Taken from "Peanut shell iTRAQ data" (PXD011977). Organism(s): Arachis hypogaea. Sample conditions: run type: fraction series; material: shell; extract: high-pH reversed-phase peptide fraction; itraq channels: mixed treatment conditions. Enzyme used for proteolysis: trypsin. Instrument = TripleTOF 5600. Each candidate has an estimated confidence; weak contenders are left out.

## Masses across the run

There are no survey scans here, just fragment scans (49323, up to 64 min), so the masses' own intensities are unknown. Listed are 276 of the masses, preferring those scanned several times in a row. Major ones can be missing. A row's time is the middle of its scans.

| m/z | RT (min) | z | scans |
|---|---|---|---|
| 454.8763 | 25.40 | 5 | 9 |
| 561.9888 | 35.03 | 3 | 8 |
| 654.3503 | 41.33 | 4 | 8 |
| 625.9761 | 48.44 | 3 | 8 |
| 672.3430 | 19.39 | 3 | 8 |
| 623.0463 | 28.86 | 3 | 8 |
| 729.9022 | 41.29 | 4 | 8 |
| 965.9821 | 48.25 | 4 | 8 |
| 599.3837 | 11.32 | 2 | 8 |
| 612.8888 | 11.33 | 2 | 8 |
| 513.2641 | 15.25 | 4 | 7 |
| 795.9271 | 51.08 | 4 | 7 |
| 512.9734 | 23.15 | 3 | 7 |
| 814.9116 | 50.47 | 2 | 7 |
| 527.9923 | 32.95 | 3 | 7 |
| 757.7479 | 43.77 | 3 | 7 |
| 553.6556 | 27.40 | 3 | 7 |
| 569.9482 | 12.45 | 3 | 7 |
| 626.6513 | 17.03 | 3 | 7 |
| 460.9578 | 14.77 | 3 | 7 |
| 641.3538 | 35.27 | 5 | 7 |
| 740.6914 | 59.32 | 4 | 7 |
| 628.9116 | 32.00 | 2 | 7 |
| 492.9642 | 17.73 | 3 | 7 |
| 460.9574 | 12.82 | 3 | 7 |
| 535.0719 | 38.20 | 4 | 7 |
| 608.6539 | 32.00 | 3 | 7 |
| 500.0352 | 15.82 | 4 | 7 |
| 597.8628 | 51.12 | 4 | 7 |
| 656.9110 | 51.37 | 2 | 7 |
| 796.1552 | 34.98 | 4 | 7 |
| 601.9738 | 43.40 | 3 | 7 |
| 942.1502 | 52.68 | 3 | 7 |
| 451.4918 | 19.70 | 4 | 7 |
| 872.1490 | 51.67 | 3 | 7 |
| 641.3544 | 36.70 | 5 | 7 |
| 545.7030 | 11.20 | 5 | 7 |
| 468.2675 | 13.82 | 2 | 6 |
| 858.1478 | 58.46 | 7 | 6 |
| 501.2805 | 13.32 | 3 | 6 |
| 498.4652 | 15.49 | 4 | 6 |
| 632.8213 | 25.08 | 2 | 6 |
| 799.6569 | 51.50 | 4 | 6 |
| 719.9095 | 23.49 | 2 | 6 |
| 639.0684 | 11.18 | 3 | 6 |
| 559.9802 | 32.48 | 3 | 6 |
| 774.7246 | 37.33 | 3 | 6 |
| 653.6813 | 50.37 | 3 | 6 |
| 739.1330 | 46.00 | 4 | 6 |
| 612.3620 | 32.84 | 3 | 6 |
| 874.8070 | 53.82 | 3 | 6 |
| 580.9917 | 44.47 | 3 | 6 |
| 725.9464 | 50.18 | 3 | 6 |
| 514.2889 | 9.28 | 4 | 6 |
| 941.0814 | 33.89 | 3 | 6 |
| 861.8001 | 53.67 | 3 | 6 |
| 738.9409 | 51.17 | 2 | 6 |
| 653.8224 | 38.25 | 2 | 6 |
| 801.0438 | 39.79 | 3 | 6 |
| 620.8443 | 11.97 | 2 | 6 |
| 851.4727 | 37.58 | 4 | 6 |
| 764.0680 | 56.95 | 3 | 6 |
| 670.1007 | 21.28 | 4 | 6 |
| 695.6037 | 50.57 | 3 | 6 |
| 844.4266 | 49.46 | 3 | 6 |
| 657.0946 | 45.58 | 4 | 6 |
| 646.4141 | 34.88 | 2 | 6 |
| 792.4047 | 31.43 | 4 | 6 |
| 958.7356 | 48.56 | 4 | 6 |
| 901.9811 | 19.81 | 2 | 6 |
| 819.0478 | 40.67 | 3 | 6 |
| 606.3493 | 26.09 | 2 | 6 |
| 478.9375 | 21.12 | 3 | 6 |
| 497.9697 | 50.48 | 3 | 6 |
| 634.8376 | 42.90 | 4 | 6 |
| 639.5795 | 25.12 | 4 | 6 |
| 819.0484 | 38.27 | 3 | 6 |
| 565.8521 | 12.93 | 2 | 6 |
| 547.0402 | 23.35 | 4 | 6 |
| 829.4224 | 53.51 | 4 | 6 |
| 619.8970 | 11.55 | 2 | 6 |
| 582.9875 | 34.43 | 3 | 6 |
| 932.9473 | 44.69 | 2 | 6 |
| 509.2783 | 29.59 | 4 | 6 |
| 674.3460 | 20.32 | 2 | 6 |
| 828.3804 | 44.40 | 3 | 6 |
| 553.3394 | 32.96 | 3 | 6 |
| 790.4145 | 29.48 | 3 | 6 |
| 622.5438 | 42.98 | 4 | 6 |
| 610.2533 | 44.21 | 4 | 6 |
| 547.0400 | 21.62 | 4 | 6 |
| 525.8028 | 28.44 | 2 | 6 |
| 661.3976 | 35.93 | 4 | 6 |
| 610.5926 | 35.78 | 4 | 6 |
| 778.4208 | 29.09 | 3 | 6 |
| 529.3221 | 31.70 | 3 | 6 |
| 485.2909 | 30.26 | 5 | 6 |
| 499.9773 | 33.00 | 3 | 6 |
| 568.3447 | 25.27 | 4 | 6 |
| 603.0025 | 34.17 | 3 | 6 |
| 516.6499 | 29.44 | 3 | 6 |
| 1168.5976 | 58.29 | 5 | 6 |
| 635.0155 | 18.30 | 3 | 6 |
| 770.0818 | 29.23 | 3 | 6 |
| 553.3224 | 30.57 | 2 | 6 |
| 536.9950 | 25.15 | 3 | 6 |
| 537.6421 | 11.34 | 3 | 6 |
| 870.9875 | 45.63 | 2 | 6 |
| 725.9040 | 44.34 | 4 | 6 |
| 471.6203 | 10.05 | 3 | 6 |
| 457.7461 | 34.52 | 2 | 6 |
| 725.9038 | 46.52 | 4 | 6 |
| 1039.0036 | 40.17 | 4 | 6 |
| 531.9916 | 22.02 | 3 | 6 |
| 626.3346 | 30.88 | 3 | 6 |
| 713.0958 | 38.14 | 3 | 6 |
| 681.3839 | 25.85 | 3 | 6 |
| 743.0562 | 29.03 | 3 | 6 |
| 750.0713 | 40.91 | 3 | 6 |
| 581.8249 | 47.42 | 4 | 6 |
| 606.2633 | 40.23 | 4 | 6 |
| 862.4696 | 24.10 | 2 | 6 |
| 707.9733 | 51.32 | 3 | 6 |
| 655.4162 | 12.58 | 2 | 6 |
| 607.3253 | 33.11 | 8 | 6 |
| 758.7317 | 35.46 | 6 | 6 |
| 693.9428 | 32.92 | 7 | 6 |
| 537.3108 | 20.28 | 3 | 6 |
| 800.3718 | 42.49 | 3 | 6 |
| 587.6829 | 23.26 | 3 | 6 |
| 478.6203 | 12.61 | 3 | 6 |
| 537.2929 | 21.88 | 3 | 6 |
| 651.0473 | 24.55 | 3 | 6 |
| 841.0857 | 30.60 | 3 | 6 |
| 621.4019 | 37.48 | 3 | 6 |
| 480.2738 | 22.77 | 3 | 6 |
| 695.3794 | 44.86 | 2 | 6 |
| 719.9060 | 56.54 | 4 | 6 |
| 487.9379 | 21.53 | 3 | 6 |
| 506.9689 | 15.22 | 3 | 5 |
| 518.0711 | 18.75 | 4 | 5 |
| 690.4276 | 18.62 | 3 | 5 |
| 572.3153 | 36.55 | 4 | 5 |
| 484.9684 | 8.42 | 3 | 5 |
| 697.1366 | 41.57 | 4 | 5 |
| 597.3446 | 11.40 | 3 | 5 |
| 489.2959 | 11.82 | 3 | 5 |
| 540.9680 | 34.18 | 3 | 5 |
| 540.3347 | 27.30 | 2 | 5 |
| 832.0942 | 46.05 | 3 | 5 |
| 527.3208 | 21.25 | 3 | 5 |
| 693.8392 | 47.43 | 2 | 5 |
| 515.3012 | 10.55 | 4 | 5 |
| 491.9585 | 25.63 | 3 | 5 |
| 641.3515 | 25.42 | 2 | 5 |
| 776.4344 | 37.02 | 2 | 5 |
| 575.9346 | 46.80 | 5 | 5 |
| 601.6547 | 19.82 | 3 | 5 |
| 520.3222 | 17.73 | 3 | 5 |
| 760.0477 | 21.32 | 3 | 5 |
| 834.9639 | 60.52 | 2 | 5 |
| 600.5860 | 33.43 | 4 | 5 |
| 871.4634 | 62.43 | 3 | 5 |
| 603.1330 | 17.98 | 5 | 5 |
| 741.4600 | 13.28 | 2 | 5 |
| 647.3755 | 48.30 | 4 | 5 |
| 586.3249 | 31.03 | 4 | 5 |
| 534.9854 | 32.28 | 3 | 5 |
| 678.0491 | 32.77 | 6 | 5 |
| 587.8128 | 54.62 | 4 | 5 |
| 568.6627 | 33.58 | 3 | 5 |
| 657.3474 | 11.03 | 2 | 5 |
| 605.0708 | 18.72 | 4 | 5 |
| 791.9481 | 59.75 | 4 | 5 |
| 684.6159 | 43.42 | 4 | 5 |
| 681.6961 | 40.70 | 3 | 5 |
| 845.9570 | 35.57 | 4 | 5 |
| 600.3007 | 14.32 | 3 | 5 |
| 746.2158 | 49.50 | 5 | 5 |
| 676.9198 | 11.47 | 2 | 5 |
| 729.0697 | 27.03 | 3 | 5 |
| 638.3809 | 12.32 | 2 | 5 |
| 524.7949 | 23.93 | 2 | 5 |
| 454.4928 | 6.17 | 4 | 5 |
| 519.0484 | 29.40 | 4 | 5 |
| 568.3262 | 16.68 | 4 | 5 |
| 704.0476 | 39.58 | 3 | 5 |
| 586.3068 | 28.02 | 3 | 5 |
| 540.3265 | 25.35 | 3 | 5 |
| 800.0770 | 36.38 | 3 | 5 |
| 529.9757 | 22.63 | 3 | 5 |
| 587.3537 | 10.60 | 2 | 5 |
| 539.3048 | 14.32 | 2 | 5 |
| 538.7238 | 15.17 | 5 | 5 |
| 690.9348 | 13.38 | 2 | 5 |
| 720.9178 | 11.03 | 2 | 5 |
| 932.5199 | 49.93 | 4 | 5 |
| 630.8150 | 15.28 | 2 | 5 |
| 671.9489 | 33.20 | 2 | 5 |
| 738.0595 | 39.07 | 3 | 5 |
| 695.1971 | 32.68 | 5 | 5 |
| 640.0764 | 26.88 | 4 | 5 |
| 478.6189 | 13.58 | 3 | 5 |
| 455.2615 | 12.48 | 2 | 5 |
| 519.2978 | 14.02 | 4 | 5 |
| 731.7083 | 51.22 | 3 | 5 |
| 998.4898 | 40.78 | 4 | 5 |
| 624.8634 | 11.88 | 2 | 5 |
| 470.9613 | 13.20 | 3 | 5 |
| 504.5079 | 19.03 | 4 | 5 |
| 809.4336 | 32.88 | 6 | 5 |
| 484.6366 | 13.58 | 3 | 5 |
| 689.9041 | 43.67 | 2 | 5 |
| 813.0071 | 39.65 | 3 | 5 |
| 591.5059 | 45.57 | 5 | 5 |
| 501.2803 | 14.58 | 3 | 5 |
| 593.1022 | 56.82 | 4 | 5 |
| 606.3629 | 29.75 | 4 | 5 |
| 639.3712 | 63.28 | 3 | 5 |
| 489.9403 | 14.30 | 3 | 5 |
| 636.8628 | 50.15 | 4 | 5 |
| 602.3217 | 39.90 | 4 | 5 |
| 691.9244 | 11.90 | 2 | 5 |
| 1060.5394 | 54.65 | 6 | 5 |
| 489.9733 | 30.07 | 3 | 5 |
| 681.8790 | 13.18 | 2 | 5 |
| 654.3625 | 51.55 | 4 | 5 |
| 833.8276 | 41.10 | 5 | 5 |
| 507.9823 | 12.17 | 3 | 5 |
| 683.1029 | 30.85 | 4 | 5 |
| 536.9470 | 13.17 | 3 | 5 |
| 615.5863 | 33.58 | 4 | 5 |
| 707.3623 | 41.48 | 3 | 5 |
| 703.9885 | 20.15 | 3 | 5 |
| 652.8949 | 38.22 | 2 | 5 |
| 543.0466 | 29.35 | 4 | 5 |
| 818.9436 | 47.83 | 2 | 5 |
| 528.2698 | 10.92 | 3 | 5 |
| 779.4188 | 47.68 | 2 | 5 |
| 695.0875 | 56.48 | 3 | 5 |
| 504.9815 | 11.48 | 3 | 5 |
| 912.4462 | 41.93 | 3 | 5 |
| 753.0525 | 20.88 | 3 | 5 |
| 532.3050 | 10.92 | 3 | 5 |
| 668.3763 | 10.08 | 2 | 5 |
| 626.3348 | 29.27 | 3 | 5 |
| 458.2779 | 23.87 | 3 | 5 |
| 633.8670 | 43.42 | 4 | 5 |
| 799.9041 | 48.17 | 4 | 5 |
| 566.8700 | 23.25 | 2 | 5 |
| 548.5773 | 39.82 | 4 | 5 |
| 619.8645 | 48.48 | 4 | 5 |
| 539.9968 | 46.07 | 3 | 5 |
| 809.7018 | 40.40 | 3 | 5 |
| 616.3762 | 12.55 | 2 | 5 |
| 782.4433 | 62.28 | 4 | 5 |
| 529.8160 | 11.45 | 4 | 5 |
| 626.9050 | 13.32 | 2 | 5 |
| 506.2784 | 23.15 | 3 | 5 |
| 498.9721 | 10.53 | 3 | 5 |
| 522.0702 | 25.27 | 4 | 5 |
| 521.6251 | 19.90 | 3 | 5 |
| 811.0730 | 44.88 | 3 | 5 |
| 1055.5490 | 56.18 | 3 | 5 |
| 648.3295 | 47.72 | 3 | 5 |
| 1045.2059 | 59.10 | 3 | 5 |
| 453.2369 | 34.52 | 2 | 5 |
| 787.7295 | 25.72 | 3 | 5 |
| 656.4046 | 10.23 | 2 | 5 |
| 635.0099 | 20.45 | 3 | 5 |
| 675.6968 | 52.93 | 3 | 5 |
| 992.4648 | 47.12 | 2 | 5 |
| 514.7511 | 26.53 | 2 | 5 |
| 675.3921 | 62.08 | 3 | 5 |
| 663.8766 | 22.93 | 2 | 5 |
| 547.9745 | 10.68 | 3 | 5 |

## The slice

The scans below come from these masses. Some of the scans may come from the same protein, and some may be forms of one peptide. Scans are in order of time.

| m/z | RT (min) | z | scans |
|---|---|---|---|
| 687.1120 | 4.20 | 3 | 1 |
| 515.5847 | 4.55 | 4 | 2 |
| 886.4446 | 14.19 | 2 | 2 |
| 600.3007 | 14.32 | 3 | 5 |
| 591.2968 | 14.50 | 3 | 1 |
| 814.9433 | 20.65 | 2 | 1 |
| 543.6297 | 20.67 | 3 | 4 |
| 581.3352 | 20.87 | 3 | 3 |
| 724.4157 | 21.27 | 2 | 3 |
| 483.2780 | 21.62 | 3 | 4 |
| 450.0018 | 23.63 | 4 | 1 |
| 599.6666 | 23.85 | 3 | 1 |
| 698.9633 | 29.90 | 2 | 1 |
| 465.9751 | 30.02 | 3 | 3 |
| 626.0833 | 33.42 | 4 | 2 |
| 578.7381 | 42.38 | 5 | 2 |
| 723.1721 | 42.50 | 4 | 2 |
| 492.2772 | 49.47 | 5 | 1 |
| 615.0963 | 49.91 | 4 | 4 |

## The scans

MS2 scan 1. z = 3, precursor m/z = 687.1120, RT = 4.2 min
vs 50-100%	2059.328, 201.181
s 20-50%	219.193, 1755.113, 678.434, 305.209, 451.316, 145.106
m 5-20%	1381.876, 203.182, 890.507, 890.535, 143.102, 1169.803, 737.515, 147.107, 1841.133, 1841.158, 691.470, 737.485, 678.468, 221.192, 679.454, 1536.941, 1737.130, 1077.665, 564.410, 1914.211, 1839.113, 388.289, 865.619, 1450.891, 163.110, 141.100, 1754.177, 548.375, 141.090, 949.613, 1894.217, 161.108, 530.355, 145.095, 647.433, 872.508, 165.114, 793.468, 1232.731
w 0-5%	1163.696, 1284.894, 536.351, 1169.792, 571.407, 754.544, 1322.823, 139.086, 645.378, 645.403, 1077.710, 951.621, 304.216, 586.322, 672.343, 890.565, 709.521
Assigned peaks: {"305.21": "tag ion", "451.32": "y(1)", "564.41": "y(2)", "678.43": "y(3)", "709.52": "a(1)", "737.52": "b(1)", "793.47": "y(4)", "890.54": "y(5)", "1169.80": "b(2)", "1322.82": "y(6)", "1381.88": "b(4)", "2059.33": "precursor"}
Possible sequences: {"[iTRAQ8plex]-K[iTRAQ8plex]K[iTRAQ8plex]PN[Deamidated]NIK[iTRAQ8plex]": "98%"}
Source protein: Histidine kinase/HSP90-like ATPase domain-containing protein (Ahy_B01g052015, A0A445AND8)

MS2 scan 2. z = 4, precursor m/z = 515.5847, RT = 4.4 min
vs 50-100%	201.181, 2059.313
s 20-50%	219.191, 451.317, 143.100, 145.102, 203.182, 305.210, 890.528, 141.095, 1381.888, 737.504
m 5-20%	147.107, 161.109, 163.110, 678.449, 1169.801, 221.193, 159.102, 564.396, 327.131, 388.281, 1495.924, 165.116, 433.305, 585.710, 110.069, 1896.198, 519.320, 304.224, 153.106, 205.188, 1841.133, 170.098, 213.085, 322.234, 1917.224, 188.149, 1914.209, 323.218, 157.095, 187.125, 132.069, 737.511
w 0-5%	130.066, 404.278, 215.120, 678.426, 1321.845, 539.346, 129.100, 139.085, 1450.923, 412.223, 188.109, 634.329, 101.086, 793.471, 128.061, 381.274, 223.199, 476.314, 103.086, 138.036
The same neutral mass as scan 1, at another charge and at about the same time. Recurring here: scan 1's b(1), b(2), b(4), y(1), y(2), y(3), y(4) and y(5).
Assigned peaks: {"305.21": "tag ion", "433.31": "y(1)-18", "451.32": "y(1)", "564.40": "y(2)", "678.45": "y(3)", "737.51": "b(1)", "793.47": "y(4)", "890.53": "y(5)", "1169.80": "b(2)", "1381.89": "b(4)", "1495.92": "b(5)"}
Possible sequences: {"[iTRAQ8plex]-K[iTRAQ8plex]K[iTRAQ8plex]PN[Deamidated]NIK[iTRAQ8plex]": "95%"}
Source protein: Histidine kinase/HSP90-like ATPase domain-containing protein (Ahy_B01g052015, A0A445AND8)

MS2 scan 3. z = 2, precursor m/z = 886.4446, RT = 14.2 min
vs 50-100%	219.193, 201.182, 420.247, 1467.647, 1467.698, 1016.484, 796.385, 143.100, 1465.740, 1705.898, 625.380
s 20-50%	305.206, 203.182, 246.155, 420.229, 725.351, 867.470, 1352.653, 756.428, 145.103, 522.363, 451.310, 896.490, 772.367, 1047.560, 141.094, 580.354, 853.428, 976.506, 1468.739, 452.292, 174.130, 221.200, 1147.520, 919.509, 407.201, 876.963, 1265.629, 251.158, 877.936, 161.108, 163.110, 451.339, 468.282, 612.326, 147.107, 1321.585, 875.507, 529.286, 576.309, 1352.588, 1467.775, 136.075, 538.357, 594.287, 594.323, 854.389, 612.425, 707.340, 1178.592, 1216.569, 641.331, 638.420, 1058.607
Assigned peaks: {"136.08": "Y immonium", "420.25": "b(1)", "538.36": "y(2)", "576.31": "b(3)-18", "625.38": "y(3)", "707.34": "b(4)-18", "725.35": "b(4)", "756.43": "y(4)", "796.39": "b(5)", "877.94": "precursor-17^2", "919.51": "y(5)", "976.51": "y(6)", "1016.48": "b(7)", "1047.56": "y(7)", "1147.52": "b(8)", "1178.59": "y(8)", "1265.63": "y(9)", "1321.59": "b(10)", "1352.65": "y(10)"}
Possible sequences: {"[iTRAQ8plex]-DSSMAGYMSSK[iTRAQ8plex]": "99%"}
Source protein: a variant or close relative of Histidine kinase/HSP90-like ATPase domain-containing protein (Ahy_B01g052015, A0A445AND8)

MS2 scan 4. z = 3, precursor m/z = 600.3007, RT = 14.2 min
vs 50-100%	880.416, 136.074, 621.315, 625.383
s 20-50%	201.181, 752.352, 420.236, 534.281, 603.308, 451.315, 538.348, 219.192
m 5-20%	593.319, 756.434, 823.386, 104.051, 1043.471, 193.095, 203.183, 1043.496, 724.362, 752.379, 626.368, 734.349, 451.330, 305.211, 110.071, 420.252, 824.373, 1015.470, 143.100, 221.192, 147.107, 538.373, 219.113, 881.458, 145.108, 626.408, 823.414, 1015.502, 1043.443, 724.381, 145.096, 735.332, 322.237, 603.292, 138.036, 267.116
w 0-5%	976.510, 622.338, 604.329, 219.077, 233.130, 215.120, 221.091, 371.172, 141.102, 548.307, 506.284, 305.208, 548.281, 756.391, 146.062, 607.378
Assigned peaks: {"104.05": "M immonium", "136.07": "Y immonium", "193.10": "internal GY-28", "219.08": "internal SM", "221.09": "internal GY", "305.21": "tag ion", "420.24": "b(1)", "451.32": "y(1)", "506.28": "a(2)", "534.28": "b(2)", "538.35": "y(2)", "593.32": "a(3)", "603.31": "b(3)-18", "607.38": "y(3)-18", "621.32": "b(3)", "625.38": "y(3)", "724.36": "a(4)", "734.35": "b(4)-18", "735.33": "b(4)-17", "752.35": "b(4)", "756.43": "y(4)", "823.39": "b(5)", "880.42": "b(6)", "976.51": "y(6)", "1043.47": "b(7)"}
Possible sequences: {"[iTRAQ8plex]-DNSMAGYMSSK[iTRAQ8plex]": "99%"}
Source protein: Histidine kinase/HSP90-like ATPase domain-containing protein (Ahy_B01g052015, A0A445AND8)

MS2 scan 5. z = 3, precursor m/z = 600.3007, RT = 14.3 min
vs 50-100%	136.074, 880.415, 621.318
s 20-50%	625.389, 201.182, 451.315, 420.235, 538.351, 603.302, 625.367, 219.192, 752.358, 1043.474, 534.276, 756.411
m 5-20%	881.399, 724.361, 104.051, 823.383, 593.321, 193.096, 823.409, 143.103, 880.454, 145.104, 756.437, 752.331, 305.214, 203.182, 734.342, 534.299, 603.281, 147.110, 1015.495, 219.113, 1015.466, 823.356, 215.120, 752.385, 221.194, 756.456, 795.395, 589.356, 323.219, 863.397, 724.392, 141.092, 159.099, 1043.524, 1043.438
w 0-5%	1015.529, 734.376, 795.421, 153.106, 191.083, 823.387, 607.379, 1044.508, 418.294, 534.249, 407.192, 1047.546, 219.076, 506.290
Same precursor as scan 4 and at about the same time. Recurring here: scan 4's b(3), b(4), b(5), b(6), b(7), y(1), y(2) and y(3).
Assigned peaks: {"104.05": "M immonium", "136.07": "Y immonium", "305.21": "tag ion", "420.24": "b(1)", "451.32": "y(1)", "506.29": "a(2)", "534.28": "b(2)", "538.35": "y(2)", "593.32": "a(3)", "603.30": "b(3)-18", "607.38": "y(3)-18", "621.32": "b(3)", "625.39": "y(3)", "724.36": "a(4)", "734.34": "b(4)-18", "752.36": "b(4)", "756.41": "y(4)", "795.40": "a(5)", "823.39": "b(5)", "863.40": "b(6)-17", "880.42": "b(6)", "1043.47": "b(7)", "1047.55": "y(7)"}
Possible sequences: {"[iTRAQ8plex]-DNSMAGYMSSK[iTRAQ8plex]": "99%"}
Source protein: Histidine kinase/HSP90-like ATPase domain-containing protein (Ahy_B01g052015, A0A445AND8)

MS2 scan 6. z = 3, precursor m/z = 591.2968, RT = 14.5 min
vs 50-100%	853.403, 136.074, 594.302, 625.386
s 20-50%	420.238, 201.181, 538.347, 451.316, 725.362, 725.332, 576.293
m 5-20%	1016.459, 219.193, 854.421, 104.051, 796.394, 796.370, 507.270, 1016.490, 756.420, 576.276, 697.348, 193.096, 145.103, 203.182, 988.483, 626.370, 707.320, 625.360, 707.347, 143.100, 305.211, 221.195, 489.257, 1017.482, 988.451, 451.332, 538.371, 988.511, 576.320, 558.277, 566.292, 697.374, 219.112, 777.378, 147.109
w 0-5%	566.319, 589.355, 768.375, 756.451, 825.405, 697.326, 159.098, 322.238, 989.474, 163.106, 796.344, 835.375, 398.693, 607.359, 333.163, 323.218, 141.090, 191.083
The same neutral mass as scan 3, in a different charge state and at about the same time. Recurring here: that scan's b(1), b(5), y(2), y(3) and y(4).
Assigned peaks: {"104.05": "M immonium", "136.07": "Y immonium", "305.21": "tag ion", "420.24": "b(1)", "451.32": "y(1)", "489.26": "b(2)-18", "507.27": "b(2)", "538.35": "y(2)", "576.29": "b(3)-18", "594.30": "b(3)", "625.39": "y(3)", "756.42": "y(4)", "796.37": "b(5)", "825.41": "a(6)", "853.40": "b(6)", "1016.46": "b(7)"}
Possible sequences: {"[iTRAQ8plex]-DSSMAGYMSSK[iTRAQ8plex]": "99%"}
Source protein: a variant or close relative of Histidine kinase/HSP90-like ATPase domain-containing protein (Ahy_B01g052015, A0A445AND8)

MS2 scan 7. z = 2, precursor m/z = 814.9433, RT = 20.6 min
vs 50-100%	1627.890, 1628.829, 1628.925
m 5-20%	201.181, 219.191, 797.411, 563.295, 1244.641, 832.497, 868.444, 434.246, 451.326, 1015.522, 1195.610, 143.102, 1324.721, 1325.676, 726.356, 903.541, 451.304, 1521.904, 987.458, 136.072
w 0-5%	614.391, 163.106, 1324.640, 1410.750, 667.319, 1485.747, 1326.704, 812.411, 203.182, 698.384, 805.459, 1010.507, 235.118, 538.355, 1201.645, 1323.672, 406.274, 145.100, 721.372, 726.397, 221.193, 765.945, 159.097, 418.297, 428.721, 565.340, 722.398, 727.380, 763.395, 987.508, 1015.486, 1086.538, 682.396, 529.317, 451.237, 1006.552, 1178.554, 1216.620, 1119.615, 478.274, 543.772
Assigned peaks: {"451.33": "y(1)", "563.30": "b(2)", "614.39": "y(2)", "698.38": "a(3)", "726.36": "b(3)", "797.41": "b(4)", "832.50": "y(4)", "868.44": "b(5)", "903.54": "y(5)", "1015.49": "b(6)", "1178.55": "b(7)", "1195.61": "y(7)"}
Possible sequences: {"[iTRAQ8plex]-EEYAAFYK[iTRAQ8plex]": "90%"}
Source protein: Histidine kinase/HSP90-like ATPase domain-containing protein (Ahy_B01g052015, A0A445AND8)

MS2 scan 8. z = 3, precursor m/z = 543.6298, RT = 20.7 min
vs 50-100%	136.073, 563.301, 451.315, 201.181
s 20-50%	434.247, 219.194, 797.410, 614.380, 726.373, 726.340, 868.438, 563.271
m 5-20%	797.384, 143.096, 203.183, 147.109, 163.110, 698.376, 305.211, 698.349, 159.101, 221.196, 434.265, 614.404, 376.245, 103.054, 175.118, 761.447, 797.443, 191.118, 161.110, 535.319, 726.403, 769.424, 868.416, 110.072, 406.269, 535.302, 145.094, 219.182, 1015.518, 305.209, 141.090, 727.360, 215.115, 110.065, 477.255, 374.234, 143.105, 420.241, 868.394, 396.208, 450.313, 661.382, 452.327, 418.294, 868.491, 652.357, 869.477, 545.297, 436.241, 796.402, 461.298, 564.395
Same neutral mass as scan 7, in a different charge state and at about the same time. The peaks in common include that scan's b(2), b(3), b(4), b(5), y(1) and y(2).
Assigned peaks: {"136.07": "Y immonium", "305.21": "tag ion", "434.25": "b(1)", "451.32": "y(1)", "535.30": "a(2)", "545.30": "b(2)-18", "563.30": "b(2)", "614.38": "y(2)", "698.38": "a(3)", "726.37": "b(3)", "761.45": "y(3)", "797.41": "b(4)", "868.44": "b(5)", "1015.52": "b(6)"}
Possible sequences: {"[iTRAQ8plex]-EEYAAFYK[iTRAQ8plex]": "99%"}
Source protein: Histidine kinase/HSP90-like ATPase domain-containing protein (Ahy_B01g052015, A0A445AND8)

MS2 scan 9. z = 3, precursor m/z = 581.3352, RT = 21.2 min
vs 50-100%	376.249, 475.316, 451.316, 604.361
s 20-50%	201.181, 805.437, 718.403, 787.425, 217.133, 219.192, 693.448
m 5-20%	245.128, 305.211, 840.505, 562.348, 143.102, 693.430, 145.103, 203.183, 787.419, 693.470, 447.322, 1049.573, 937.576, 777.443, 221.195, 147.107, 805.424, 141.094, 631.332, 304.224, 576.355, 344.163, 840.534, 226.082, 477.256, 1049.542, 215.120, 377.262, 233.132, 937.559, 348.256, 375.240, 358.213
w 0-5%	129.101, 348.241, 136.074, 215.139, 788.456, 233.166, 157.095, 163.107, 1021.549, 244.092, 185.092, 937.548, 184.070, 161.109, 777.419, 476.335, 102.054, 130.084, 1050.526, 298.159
Assigned peaks: {"102.05": "E immonium", "157.10": "internal SP-28", "185.09": "internal SP", "217.13": "internal PF-28", "226.08": "internal EN-18", "244.09": "internal EN", "245.13": "internal PF", "305.21": "tag ion", "348.26": "a(1)", "358.21": "internal PFL", "376.25": "b(1)", "447.32": "a(2)", "451.32": "y(1)", "475.32": "b(2)", "562.35": "y(2)-18", "576.36": "a(3)", "604.36": "b(3)", "693.45": "y(3)", "718.40": "b(4)", "777.44": "a(5)", "787.43": "b(5)-18", "805.44": "b(5)", "840.51": "y(4)", "937.56": "y(5)", "1049.54": "b(7)"}
Possible sequences: {"[iTRAQ8plex]-AVENSPFLEK[iTRAQ8plex]": "99%"}
Source protein: Histidine kinase/HSP90-like ATPase domain-containing protein (Ahy_B01g052015, A0A445AND8)

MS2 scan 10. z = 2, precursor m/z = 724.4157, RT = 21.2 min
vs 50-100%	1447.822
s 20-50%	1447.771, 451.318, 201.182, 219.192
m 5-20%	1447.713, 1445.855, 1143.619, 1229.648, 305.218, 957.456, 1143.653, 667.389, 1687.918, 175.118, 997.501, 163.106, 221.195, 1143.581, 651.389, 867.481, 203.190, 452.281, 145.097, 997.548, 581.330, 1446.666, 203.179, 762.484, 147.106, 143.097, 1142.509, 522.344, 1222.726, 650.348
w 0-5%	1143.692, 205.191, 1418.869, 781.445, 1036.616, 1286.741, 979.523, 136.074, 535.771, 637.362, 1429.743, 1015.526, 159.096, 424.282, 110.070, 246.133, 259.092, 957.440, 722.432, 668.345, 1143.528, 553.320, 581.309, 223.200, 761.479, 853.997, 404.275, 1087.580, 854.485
Assigned peaks: {"424.28": "a(1)", "451.32": "y(1)", "452.28": "b(1)", "553.32": "a(2)", "581.33": "b(2)", "650.35": "b(3)-18", "667.39": "y(3)", "668.35": "b(3)", "781.45": "b(4)", "979.52": "b(6)-18", "997.50": "b(6)", "1447.82": "precursor"}
Possible sequences: {"[iTRAQ8plex]-FESLTDK[iTRAQ8plex]": "90%"}
Source protein: Histidine kinase/HSP90-like ATPase domain-containing protein (Ahy_B01g052015, A0A445AND8)

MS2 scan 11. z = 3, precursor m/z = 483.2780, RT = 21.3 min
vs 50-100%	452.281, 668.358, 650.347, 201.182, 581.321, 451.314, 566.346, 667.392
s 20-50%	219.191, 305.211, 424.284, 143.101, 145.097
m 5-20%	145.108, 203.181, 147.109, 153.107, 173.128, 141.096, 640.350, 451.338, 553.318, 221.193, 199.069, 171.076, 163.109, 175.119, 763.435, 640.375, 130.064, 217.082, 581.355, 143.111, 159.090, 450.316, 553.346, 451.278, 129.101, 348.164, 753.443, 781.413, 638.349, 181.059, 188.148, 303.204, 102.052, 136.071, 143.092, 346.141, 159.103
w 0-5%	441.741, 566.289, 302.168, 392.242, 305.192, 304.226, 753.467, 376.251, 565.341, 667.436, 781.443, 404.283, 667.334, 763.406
Same neutral mass as scan 10, in a different charge state and at about the same time. Shared peaks include that scan's b(1), b(2), b(3), b(4), y(1) and y(3).
Assigned peaks: {"217.08": "internal ES", "305.21": "tag ion", "424.28": "a(1)", "451.31": "y(1)", "452.28": "b(1)", "566.35": "y(2)", "581.32": "b(2)", "640.35": "a(3)", "650.35": "b(3)-18", "667.39": "y(3)", "668.36": "b(3)", "753.44": "a(4)", "763.44": "b(4)-18", "781.44": "b(4)"}
Possible sequences: {"[iTRAQ8plex]-FESLTDK[iTRAQ8plex]": "99%"}
Source protein: Histidine kinase/HSP90-like ATPase domain-containing protein (Ahy_B01g052015, A0A445AND8)

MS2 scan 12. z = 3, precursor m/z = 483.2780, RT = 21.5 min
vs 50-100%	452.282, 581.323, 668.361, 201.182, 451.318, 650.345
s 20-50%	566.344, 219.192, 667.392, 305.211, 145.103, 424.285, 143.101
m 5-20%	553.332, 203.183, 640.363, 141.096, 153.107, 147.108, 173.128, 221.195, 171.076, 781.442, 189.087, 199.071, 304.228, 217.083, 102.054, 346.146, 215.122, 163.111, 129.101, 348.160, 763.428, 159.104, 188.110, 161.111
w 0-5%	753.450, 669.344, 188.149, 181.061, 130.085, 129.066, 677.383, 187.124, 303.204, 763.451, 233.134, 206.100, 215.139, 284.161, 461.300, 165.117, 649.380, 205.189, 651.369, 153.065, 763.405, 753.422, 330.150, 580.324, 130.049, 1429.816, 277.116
Same precursor as scan 11 and at about the same time. Shared peaks include scan 11's b(1), b(2), b(3), b(4), y(1), y(2) and y(3).
Assigned peaks: {"102.05": "E immonium", "189.09": "internal ES-28", "199.07": "internal ES-18", "215.14": "internal LT", "217.08": "internal ES", "305.21": "tag ion", "424.29": "a(1)", "451.32": "y(1)", "452.28": "b(1)", "553.33": "a(2)", "566.34": "y(2)", "581.32": "b(2)", "640.36": "a(3)", "649.38": "y(3)-18", "650.35": "b(3)-18", "667.39": "y(3)", "668.36": "b(3)", "763.43": "b(4)-18", "763.45": "y(4)-17", "781.44": "b(4)"}
Possible sequences: {"[iTRAQ8plex]-FESLTDK[iTRAQ8plex]": "99%"}
Source protein: Histidine kinase/HSP90-like ATPase domain-containing protein (Ahy_B01g052015, A0A445AND8)

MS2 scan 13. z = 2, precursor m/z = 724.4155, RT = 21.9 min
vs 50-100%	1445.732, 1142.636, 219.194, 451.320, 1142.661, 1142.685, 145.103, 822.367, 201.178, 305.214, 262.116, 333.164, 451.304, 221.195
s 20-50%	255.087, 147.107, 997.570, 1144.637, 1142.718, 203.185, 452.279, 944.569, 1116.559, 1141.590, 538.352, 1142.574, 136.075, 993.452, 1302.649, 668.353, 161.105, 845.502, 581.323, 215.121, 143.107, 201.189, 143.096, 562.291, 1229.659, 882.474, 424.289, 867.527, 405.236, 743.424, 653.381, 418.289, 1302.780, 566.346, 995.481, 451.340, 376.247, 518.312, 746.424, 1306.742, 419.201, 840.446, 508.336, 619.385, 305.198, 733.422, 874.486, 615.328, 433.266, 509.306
The same precursor as scan 10. Recurring here: scan 10's b(1), b(2), b(3) and y(1).
Assigned peaks: {"305.21": "tag ion", "424.29": "a(1)", "451.32": "y(1)", "452.28": "b(1)", "566.35": "y(2)", "581.32": "b(2)", "668.35": "b(3)", "882.47": "b(5)"}
Possible sequences: {"[iTRAQ8plex]-FESLTDK[iTRAQ8plex]": "90%"}
Source protein: Histidine kinase/HSP90-like ATPase domain-containing protein (Ahy_B01g052015, A0A445AND8)

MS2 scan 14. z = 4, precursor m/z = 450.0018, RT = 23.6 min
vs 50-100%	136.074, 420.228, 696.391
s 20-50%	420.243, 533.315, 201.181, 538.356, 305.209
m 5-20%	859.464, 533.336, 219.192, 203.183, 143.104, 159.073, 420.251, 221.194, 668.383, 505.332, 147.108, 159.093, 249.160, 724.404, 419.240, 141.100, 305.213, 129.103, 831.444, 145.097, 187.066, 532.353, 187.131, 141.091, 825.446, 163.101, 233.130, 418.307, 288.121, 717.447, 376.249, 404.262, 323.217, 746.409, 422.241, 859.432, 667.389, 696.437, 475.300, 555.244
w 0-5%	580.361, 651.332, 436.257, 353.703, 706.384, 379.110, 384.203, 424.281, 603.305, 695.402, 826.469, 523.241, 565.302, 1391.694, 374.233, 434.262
Assigned peaks: {"136.07": "Y immonium", "288.12": "internal TGE", "305.21": "tag ion", "353.70": "y(4)-18^2", "420.24": "b(1)", "505.33": "a(2)", "533.32": "b(2)", "538.36": "y(2)", "667.39": "y(3)", "668.38": "a(3)", "696.39": "b(3)", "724.40": "y(4)", "825.45": "y(5)", "859.46": "b(4)"}
Possible sequences: {"[iTRAQ8plex]-DIYYITGESK[iTRAQ8plex]": "99%"}
Source protein: Histidine kinase/HSP90-like ATPase domain-containing protein (Ahy_B01g052015, A0A445AND8)

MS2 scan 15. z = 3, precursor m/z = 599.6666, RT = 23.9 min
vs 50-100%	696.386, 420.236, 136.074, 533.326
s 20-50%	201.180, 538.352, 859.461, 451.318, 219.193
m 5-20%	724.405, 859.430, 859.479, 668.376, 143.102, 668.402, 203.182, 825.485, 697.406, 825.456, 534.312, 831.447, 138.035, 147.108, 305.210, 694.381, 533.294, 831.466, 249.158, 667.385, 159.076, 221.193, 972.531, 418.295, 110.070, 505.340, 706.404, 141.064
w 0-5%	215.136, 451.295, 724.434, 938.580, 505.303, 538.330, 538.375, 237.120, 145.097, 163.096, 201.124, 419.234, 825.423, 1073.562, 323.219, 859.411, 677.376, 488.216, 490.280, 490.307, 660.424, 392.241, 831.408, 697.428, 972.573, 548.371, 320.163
The same neutral mass as scan 14, at another charge and at about the same time. The peaks in common include that scan's b(1), b(2), b(3), b(4), y(2), y(3), y(4) and y(5).
Assigned peaks: {"136.07": "Y immonium", "141.06": "internal TG-18", "159.08": "internal TG", "215.14": "internal IT", "305.21": "tag ion", "392.24": "a(1)", "420.24": "b(1)", "451.32": "y(1)", "533.33": "b(2)", "538.35": "y(2)", "667.39": "y(3)", "668.40": "a(3)", "696.39": "b(3)", "706.40": "y(4)-18", "724.41": "y(4)", "825.46": "y(5)", "831.45": "a(4)", "859.46": "b(4)", "972.53": "b(5)", "1073.56": "b(6)"}
Possible sequences: {"[iTRAQ8plex]-DIYYITGESK[iTRAQ8plex]": "99%"}
Source protein: Histidine kinase/HSP90-like ATPase domain-containing protein (Ahy_B01g052015, A0A445AND8)

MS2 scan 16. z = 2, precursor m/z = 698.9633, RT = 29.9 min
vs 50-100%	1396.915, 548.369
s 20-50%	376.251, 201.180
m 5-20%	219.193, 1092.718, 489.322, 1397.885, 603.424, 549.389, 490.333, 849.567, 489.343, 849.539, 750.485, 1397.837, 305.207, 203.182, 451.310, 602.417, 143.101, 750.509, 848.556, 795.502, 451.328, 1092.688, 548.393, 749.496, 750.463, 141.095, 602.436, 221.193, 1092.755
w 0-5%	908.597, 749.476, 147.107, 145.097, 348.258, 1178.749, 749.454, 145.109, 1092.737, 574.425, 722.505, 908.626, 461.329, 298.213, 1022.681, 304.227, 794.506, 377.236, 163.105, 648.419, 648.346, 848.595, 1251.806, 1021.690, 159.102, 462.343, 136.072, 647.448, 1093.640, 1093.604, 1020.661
Assigned peaks: {"348.26": "a(1)", "376.25": "b(1)", "451.31": "y(1)", "489.34": "b(2)", "548.37": "y(2)", "574.43": "a(3)", "602.42": "b(3)", "603.42": "b(3) M+1", "647.45": "y(3)", "749.50": "b(4)", "794.51": "y(4)", "848.56": "b(5)", "849.57": "b(5) M+1", "1020.66": "y(6)"}
Possible sequences: {"[iTRAQ8plex]-AILFVPK[iTRAQ8plex] picked at isotope +1": "98%"}
Source protein: Histidine kinase/HSP90-like ATPase domain-containing protein (Ahy_B01g052015, A0A445AND8)

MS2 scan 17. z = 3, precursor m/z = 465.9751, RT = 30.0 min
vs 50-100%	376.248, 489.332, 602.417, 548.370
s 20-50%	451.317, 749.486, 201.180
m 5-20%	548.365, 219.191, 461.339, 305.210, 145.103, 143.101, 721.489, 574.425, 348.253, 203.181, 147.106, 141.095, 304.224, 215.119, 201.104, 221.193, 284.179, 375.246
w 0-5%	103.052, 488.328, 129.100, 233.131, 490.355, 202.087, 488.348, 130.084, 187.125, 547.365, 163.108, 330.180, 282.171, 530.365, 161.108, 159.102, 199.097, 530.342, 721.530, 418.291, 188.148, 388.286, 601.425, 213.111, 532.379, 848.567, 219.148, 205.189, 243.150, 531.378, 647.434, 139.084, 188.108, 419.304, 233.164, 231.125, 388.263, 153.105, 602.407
Assigned peaks: {"305.21": "tag ion", "348.25": "a(1)", "376.25": "b(1)", "451.32": "y(1)", "461.34": "a(2)", "489.33": "b(2)", "548.37": "y(2)", "574.43": "a(3)", "602.42": "b(3)", "647.43": "y(3)", "721.49": "a(4)", "749.49": "b(4)"}
Possible sequences: {"[iTRAQ8plex]-AILFVPK[iTRAQ8plex]": "98%"}
Source protein: Histidine kinase/HSP90-like ATPase domain-containing protein (Ahy_B01g052015, A0A445AND8)

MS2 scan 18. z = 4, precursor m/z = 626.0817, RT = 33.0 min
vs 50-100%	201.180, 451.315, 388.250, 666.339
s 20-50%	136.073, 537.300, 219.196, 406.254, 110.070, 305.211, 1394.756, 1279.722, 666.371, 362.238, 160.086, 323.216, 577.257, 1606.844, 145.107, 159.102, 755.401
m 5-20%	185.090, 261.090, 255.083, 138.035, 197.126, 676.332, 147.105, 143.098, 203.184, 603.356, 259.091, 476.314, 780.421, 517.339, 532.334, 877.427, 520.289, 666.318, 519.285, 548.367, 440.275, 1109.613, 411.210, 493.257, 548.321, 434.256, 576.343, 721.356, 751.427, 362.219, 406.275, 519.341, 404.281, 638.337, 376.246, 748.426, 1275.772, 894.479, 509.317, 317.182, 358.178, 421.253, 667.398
Assigned peaks: {"305.21": "tag ion", "406.25": "b(1)", "451.32": "y(1)", "519.29": "b(2)-18", "520.29": "b(2)-18 M+1", "537.30": "b(2)", "603.36": "y(7)-17^2", "638.34": "a(3)", "666.34": "b(3)", "755.40": "y(10)^2", "1109.61": "y(6)", "1279.72": "y(8)", "1394.76": "y(9)", "1606.84": "y(11)"}
Possible sequences: {"[iTRAQ8plex]-TMEINPDN[Deamidated]GIMEELRK[iTRAQ8plex] picked at isotope +2": "50%"}
Source protein: a variant or close relative of Histidine kinase/HSP90-like ATPase domain-containing protein (Ahy_B01g052015, A0A445AND8), if the peptide is right

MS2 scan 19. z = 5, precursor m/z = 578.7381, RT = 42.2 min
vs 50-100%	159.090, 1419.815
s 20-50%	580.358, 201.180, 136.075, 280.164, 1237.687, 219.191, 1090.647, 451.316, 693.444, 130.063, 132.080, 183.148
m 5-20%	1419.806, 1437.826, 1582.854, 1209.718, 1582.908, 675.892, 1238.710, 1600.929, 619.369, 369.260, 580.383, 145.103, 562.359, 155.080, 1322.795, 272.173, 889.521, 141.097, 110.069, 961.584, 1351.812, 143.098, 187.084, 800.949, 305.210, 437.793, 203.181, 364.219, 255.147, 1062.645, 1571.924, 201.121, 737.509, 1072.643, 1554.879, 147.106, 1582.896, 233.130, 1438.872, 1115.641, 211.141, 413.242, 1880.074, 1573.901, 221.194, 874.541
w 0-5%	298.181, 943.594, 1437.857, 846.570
Assigned peaks: {"110.07": "H immonium", "136.08": "Y immonium", "159.09": "W immonium", "183.15": "internal PI-28", "201.12": "internal IS", "211.14": "internal PI", "305.21": "tag ion", "364.22": "b(4)^3", "369.26": "b(1)^2", "413.24": "b(5)^3", "437.79": "b(2)^2", "451.32": "y(1)", "580.36": "y(2)", "619.37": "b(5)^2", "675.89": "b(6)^2", "693.44": "y(3)", "737.51": "b(1)", "800.95": "b(8)^2", "846.57": "a(2)", "943.59": "b(3)-18", "1062.65": "a(4)", "1072.64": "b(4)-18", "1090.65": "b(4)", "1419.82": "b(7)-18", "1437.83": "b(7)", "1582.90": "b(8)-18", "1880.07": "b(11)-18"}
Possible sequences: {"[iTRAQ8plex]-K[iTRAQ8plex]HSEFISYPISLWIEK[iTRAQ8plex]": "99%"}
Source protein: Histidine kinase/HSP90-like ATPase domain-containing protein (Ahy_B01g052015, A0A445AND8)

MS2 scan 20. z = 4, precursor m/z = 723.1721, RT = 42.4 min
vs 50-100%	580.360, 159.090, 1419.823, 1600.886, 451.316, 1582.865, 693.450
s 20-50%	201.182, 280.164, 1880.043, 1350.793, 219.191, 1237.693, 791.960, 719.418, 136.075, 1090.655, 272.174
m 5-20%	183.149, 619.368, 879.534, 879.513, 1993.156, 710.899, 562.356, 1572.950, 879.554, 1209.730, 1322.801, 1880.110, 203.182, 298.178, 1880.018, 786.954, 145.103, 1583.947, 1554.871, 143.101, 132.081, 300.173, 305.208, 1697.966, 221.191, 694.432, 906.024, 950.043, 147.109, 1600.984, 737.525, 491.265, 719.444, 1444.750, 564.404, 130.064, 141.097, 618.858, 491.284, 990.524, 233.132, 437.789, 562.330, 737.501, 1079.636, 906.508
The same neutral mass as scan 19, in a different charge state and at about the same time. Shared peaks include scan 19's b(1), b(2)^2, b(4), b(5)^2, y(1), y(2) and y(3).
Assigned peaks: {"136.08": "Y immonium", "159.09": "W immonium", "272.17": "internal LW-28", "280.16": "internal PIS-18", "298.18": "internal PIS", "300.17": "internal LW", "437.79": "b(2)^2", "451.32": "y(1)", "562.36": "y(2)-18", "580.36": "y(2)", "619.37": "b(5)^2", "693.45": "y(3)", "710.90": "b(7)-17^2", "719.42": "b(7)^2", "737.53": "b(1)", "791.96": "b(8)-18^2", "879.53": "y(4)", "906.02": "b(10)^2", "1079.64": "y(6)", "1090.66": "b(4)", "1237.69": "b(5)", "1322.80": "a(6)", "1350.79": "b(6)", "1419.82": "b(7)-18", "1582.87": "b(8)-18", "1600.89": "b(8)", "1697.97": "b(9)", "1880.04": "b(11)-18", "1993.16": "b(12)-18"}
Possible sequences: {"[iTRAQ8plex]-K[iTRAQ8plex]HSEFISYPISLWIEK[iTRAQ8plex]": "99%"}
Source protein: Histidine kinase/HSP90-like ATPase domain-containing protein (Ahy_B01g052015, A0A445AND8)

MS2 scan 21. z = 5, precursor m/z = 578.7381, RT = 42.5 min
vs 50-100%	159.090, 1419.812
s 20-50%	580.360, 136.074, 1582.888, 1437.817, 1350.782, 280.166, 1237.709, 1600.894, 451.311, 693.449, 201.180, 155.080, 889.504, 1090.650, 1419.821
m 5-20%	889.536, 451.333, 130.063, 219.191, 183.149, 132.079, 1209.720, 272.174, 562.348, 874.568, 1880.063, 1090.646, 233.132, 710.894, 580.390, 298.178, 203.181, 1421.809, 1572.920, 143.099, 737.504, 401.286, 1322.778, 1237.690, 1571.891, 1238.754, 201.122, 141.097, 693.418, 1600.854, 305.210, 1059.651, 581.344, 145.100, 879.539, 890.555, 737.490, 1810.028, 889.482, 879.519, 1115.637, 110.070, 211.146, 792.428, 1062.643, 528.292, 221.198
The same precursor as scan 19 and at about the same time. Shared peaks include that scan's b(1), b(4), b(7), y(1), y(2) and y(3).
Assigned peaks: {"110.07": "H immonium", "136.07": "Y immonium", "159.09": "W immonium", "201.12": "internal IS", "305.21": "tag ion", "451.31": "y(1)", "562.35": "y(2)-18", "580.36": "y(2)", "693.45": "y(3)", "710.89": "b(7)-17^2", "737.50": "b(1)", "792.43": "b(8)-17^2", "874.57": "b(2)", "879.52": "y(4)", "1062.64": "a(4)", "1090.65": "b(4)", "1209.72": "a(5)", "1237.71": "b(5)", "1350.78": "b(6)", "1419.82": "b(7)-18", "1437.82": "b(7)", "1582.89": "b(8)-18", "1600.89": "b(8)", "1880.06": "b(11)-18"}
Possible sequences: {"[iTRAQ8plex]-K[iTRAQ8plex]HSEFISYPISLWIEK[iTRAQ8plex]": "99%"}
Source protein: Histidine kinase/HSP90-like ATPase domain-containing protein (Ahy_B01g052015, A0A445AND8)

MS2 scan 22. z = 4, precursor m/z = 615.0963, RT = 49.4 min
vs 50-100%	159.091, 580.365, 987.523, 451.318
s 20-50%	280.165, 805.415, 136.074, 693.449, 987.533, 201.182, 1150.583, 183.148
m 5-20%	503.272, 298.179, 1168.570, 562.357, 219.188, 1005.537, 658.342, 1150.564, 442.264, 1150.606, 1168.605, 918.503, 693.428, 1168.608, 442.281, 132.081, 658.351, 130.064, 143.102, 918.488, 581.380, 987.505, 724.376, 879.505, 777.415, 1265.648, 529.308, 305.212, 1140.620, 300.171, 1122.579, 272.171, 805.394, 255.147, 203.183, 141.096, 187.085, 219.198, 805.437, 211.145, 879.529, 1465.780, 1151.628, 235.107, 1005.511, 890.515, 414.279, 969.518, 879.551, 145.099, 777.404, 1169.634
Compared with scan 19, the neutral mass is about 432.30 Da lighter. The peaks in common include that scan's y(1), y(2) and y(3). Shifted by that mass: that scan's b(4) to 658.34 (b(3) here), b(7) to 1005.54 (b(6) here).
Assigned peaks: {"136.07": "Y immonium", "159.09": "W immonium", "211.15": "internal PI", "280.17": "internal PIS-18", "298.18": "internal PIS", "300.17": "internal LW", "305.21": "tag ion", "414.28": "a(1)", "442.26": "b(1)", "451.32": "y(1)", "503.27": "b(6)^2", "529.31": "b(2)", "562.36": "y(2)-18", "580.37": "y(2)", "658.34": "b(3)", "693.45": "y(3)", "724.38": "b(10)-18^2", "805.42": "b(4)", "879.53": "y(4)", "918.50": "b(5)", "987.52": "b(6)-18", "1005.54": "b(6)", "1150.58": "b(7)-18", "1168.61": "b(7)", "1265.65": "b(8)", "1465.78": "b(10)"}
Possible sequences: {"[iTRAQ8plex]-HSEFISYPISLWIEK[iTRAQ8plex]": "99%"}
Source protein: Histidine kinase/HSP90-like ATPase domain-containing protein (Ahy_B01g052015, A0A445AND8)

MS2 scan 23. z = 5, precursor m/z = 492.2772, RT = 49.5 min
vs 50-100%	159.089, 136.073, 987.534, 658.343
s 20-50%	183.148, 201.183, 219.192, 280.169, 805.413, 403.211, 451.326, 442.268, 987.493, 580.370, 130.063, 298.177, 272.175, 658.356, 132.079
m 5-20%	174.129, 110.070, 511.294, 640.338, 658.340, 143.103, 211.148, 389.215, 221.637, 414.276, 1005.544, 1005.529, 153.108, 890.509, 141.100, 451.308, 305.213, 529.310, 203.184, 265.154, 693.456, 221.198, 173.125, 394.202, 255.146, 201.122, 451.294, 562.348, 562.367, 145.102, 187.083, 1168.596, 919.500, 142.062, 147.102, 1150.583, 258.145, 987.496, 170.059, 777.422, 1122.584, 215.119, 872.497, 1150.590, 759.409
The same neutral mass as scan 22, at another charge and at about the same time. The peaks in common include scan 22's b(2), b(3), b(4), b(6), b(7), y(1), y(2) and y(3).
Assigned peaks: {"110.07": "H immonium", "136.07": "Y immonium", "159.09": "W immonium", "201.12": "internal IS", "221.64": "b(1)^2", "265.15": "b(2)^2", "298.18": "internal PIS", "305.21": "tag ion", "394.20": "b(4)-18^2", "403.21": "b(4)^2", "414.28": "a(1)", "442.27": "b(1)", "451.33": "y(1)", "511.29": "b(2)-18", "529.31": "b(2)", "562.35": "y(2)-18", "580.37": "y(2)", "640.34": "b(3)-18", "658.34": "b(3)", "693.46": "y(3)", "777.42": "a(4)", "805.41": "b(4)", "987.53": "b(6)-18", "1005.53": "b(6)", "1150.58": "b(7)-18", "1168.60": "b(7)"}
Possible sequences: {"[iTRAQ8plex]-HSEFISYPISLWIEK[iTRAQ8plex]": "99%"}
Source protein: Histidine kinase/HSP90-like ATPase domain-containing protein (Ahy_B01g052015, A0A445AND8)

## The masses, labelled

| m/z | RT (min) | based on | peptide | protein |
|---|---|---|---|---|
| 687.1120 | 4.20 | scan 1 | [iTRAQ8plex]-K[iTRAQ8plex]K[iTRAQ8plex]PN[Deamidated]NIK[iTRAQ8plex] | Histidine kinase/HSP90-like ATPase domain-containing protein (A0A445AND8) |
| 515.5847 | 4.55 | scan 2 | [iTRAQ8plex]-K[iTRAQ8plex]K[iTRAQ8plex]PN[Deamidated]NIK[iTRAQ8plex] | Histidine kinase/HSP90-like ATPase domain-containing protein (A0A445AND8) |
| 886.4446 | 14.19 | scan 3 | [iTRAQ8plex]-DSSMAGYMSSK[iTRAQ8plex] | a variant or close relative of Histidine kinase/HSP90-like ATPase domain-containing protein (A0A445AND8) |
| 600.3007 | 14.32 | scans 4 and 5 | [iTRAQ8plex]-DNSMAGYMSSK[iTRAQ8plex] | Histidine kinase/HSP90-like ATPase domain-containing protein (A0A445AND8) |
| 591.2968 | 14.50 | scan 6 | [iTRAQ8plex]-DSSMAGYMSSK[iTRAQ8plex] | a variant or close relative of Histidine kinase/HSP90-like ATPase domain-containing protein (A0A445AND8) |
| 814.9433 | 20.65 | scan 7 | [iTRAQ8plex]-EEYAAFYK[iTRAQ8plex] | Histidine kinase/HSP90-like ATPase domain-containing protein (A0A445AND8) |
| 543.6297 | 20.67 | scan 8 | [iTRAQ8plex]-EEYAAFYK[iTRAQ8plex] | Histidine kinase/HSP90-like ATPase domain-containing protein (A0A445AND8) |
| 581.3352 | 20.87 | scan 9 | [iTRAQ8plex]-AVENSPFLEK[iTRAQ8plex] | Histidine kinase/HSP90-like ATPase domain-containing protein (A0A445AND8) |
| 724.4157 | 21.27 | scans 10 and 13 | [iTRAQ8plex]-FESLTDK[iTRAQ8plex] | Histidine kinase/HSP90-like ATPase domain-containing protein (A0A445AND8) |
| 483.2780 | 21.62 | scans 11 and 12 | [iTRAQ8plex]-FESLTDK[iTRAQ8plex] | Histidine kinase/HSP90-like ATPase domain-containing protein (A0A445AND8) |
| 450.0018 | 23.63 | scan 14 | [iTRAQ8plex]-DIYYITGESK[iTRAQ8plex] | Histidine kinase/HSP90-like ATPase domain-containing protein (A0A445AND8) |
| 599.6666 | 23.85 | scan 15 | [iTRAQ8plex]-DIYYITGESK[iTRAQ8plex] | Histidine kinase/HSP90-like ATPase domain-containing protein (A0A445AND8) |
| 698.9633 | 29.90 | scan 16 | [iTRAQ8plex]-AILFVPK[iTRAQ8plex] picked at isotope +1 | Histidine kinase/HSP90-like ATPase domain-containing protein (A0A445AND8) |
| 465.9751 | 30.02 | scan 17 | [iTRAQ8plex]-AILFVPK[iTRAQ8plex] | Histidine kinase/HSP90-like ATPase domain-containing protein (A0A445AND8) |
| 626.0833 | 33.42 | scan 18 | [iTRAQ8plex]-TMEINPDN[Deamidated]GIMEELRK[iTRAQ8plex] picked at isotope +2 (uncertain) | a variant or close relative of Histidine kinase/HSP90-like ATPase domain-containing protein (A0A445AND8), if the peptide is right |
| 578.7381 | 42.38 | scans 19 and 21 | [iTRAQ8plex]-K[iTRAQ8plex]HSEFISYPISLWIEK[iTRAQ8plex] | Histidine kinase/HSP90-like ATPase domain-containing protein (A0A445AND8) |
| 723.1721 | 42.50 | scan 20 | [iTRAQ8plex]-K[iTRAQ8plex]HSEFISYPISLWIEK[iTRAQ8plex] | Histidine kinase/HSP90-like ATPase domain-containing protein (A0A445AND8) |
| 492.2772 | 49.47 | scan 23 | [iTRAQ8plex]-HSEFISYPISLWIEK[iTRAQ8plex] | Histidine kinase/HSP90-like ATPase domain-containing protein (A0A445AND8) |
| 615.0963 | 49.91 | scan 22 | [iTRAQ8plex]-HSEFISYPISLWIEK[iTRAQ8plex] | Histidine kinase/HSP90-like ATPase domain-containing protein (A0A445AND8) |

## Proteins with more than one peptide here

- Scans 1, 2, 3, 4, 5, 6, 7, 8, 9, 10, 11, 12, 13, 14, 15, 16, 17, 19, 20, 21, 22 and 23: 10 peptides of Histidine kinase/HSP90-like ATPase domain-containing protein (Ahy_B01g052015, A0A445AND8) or of its close relatives. Scan 18 may belong here too.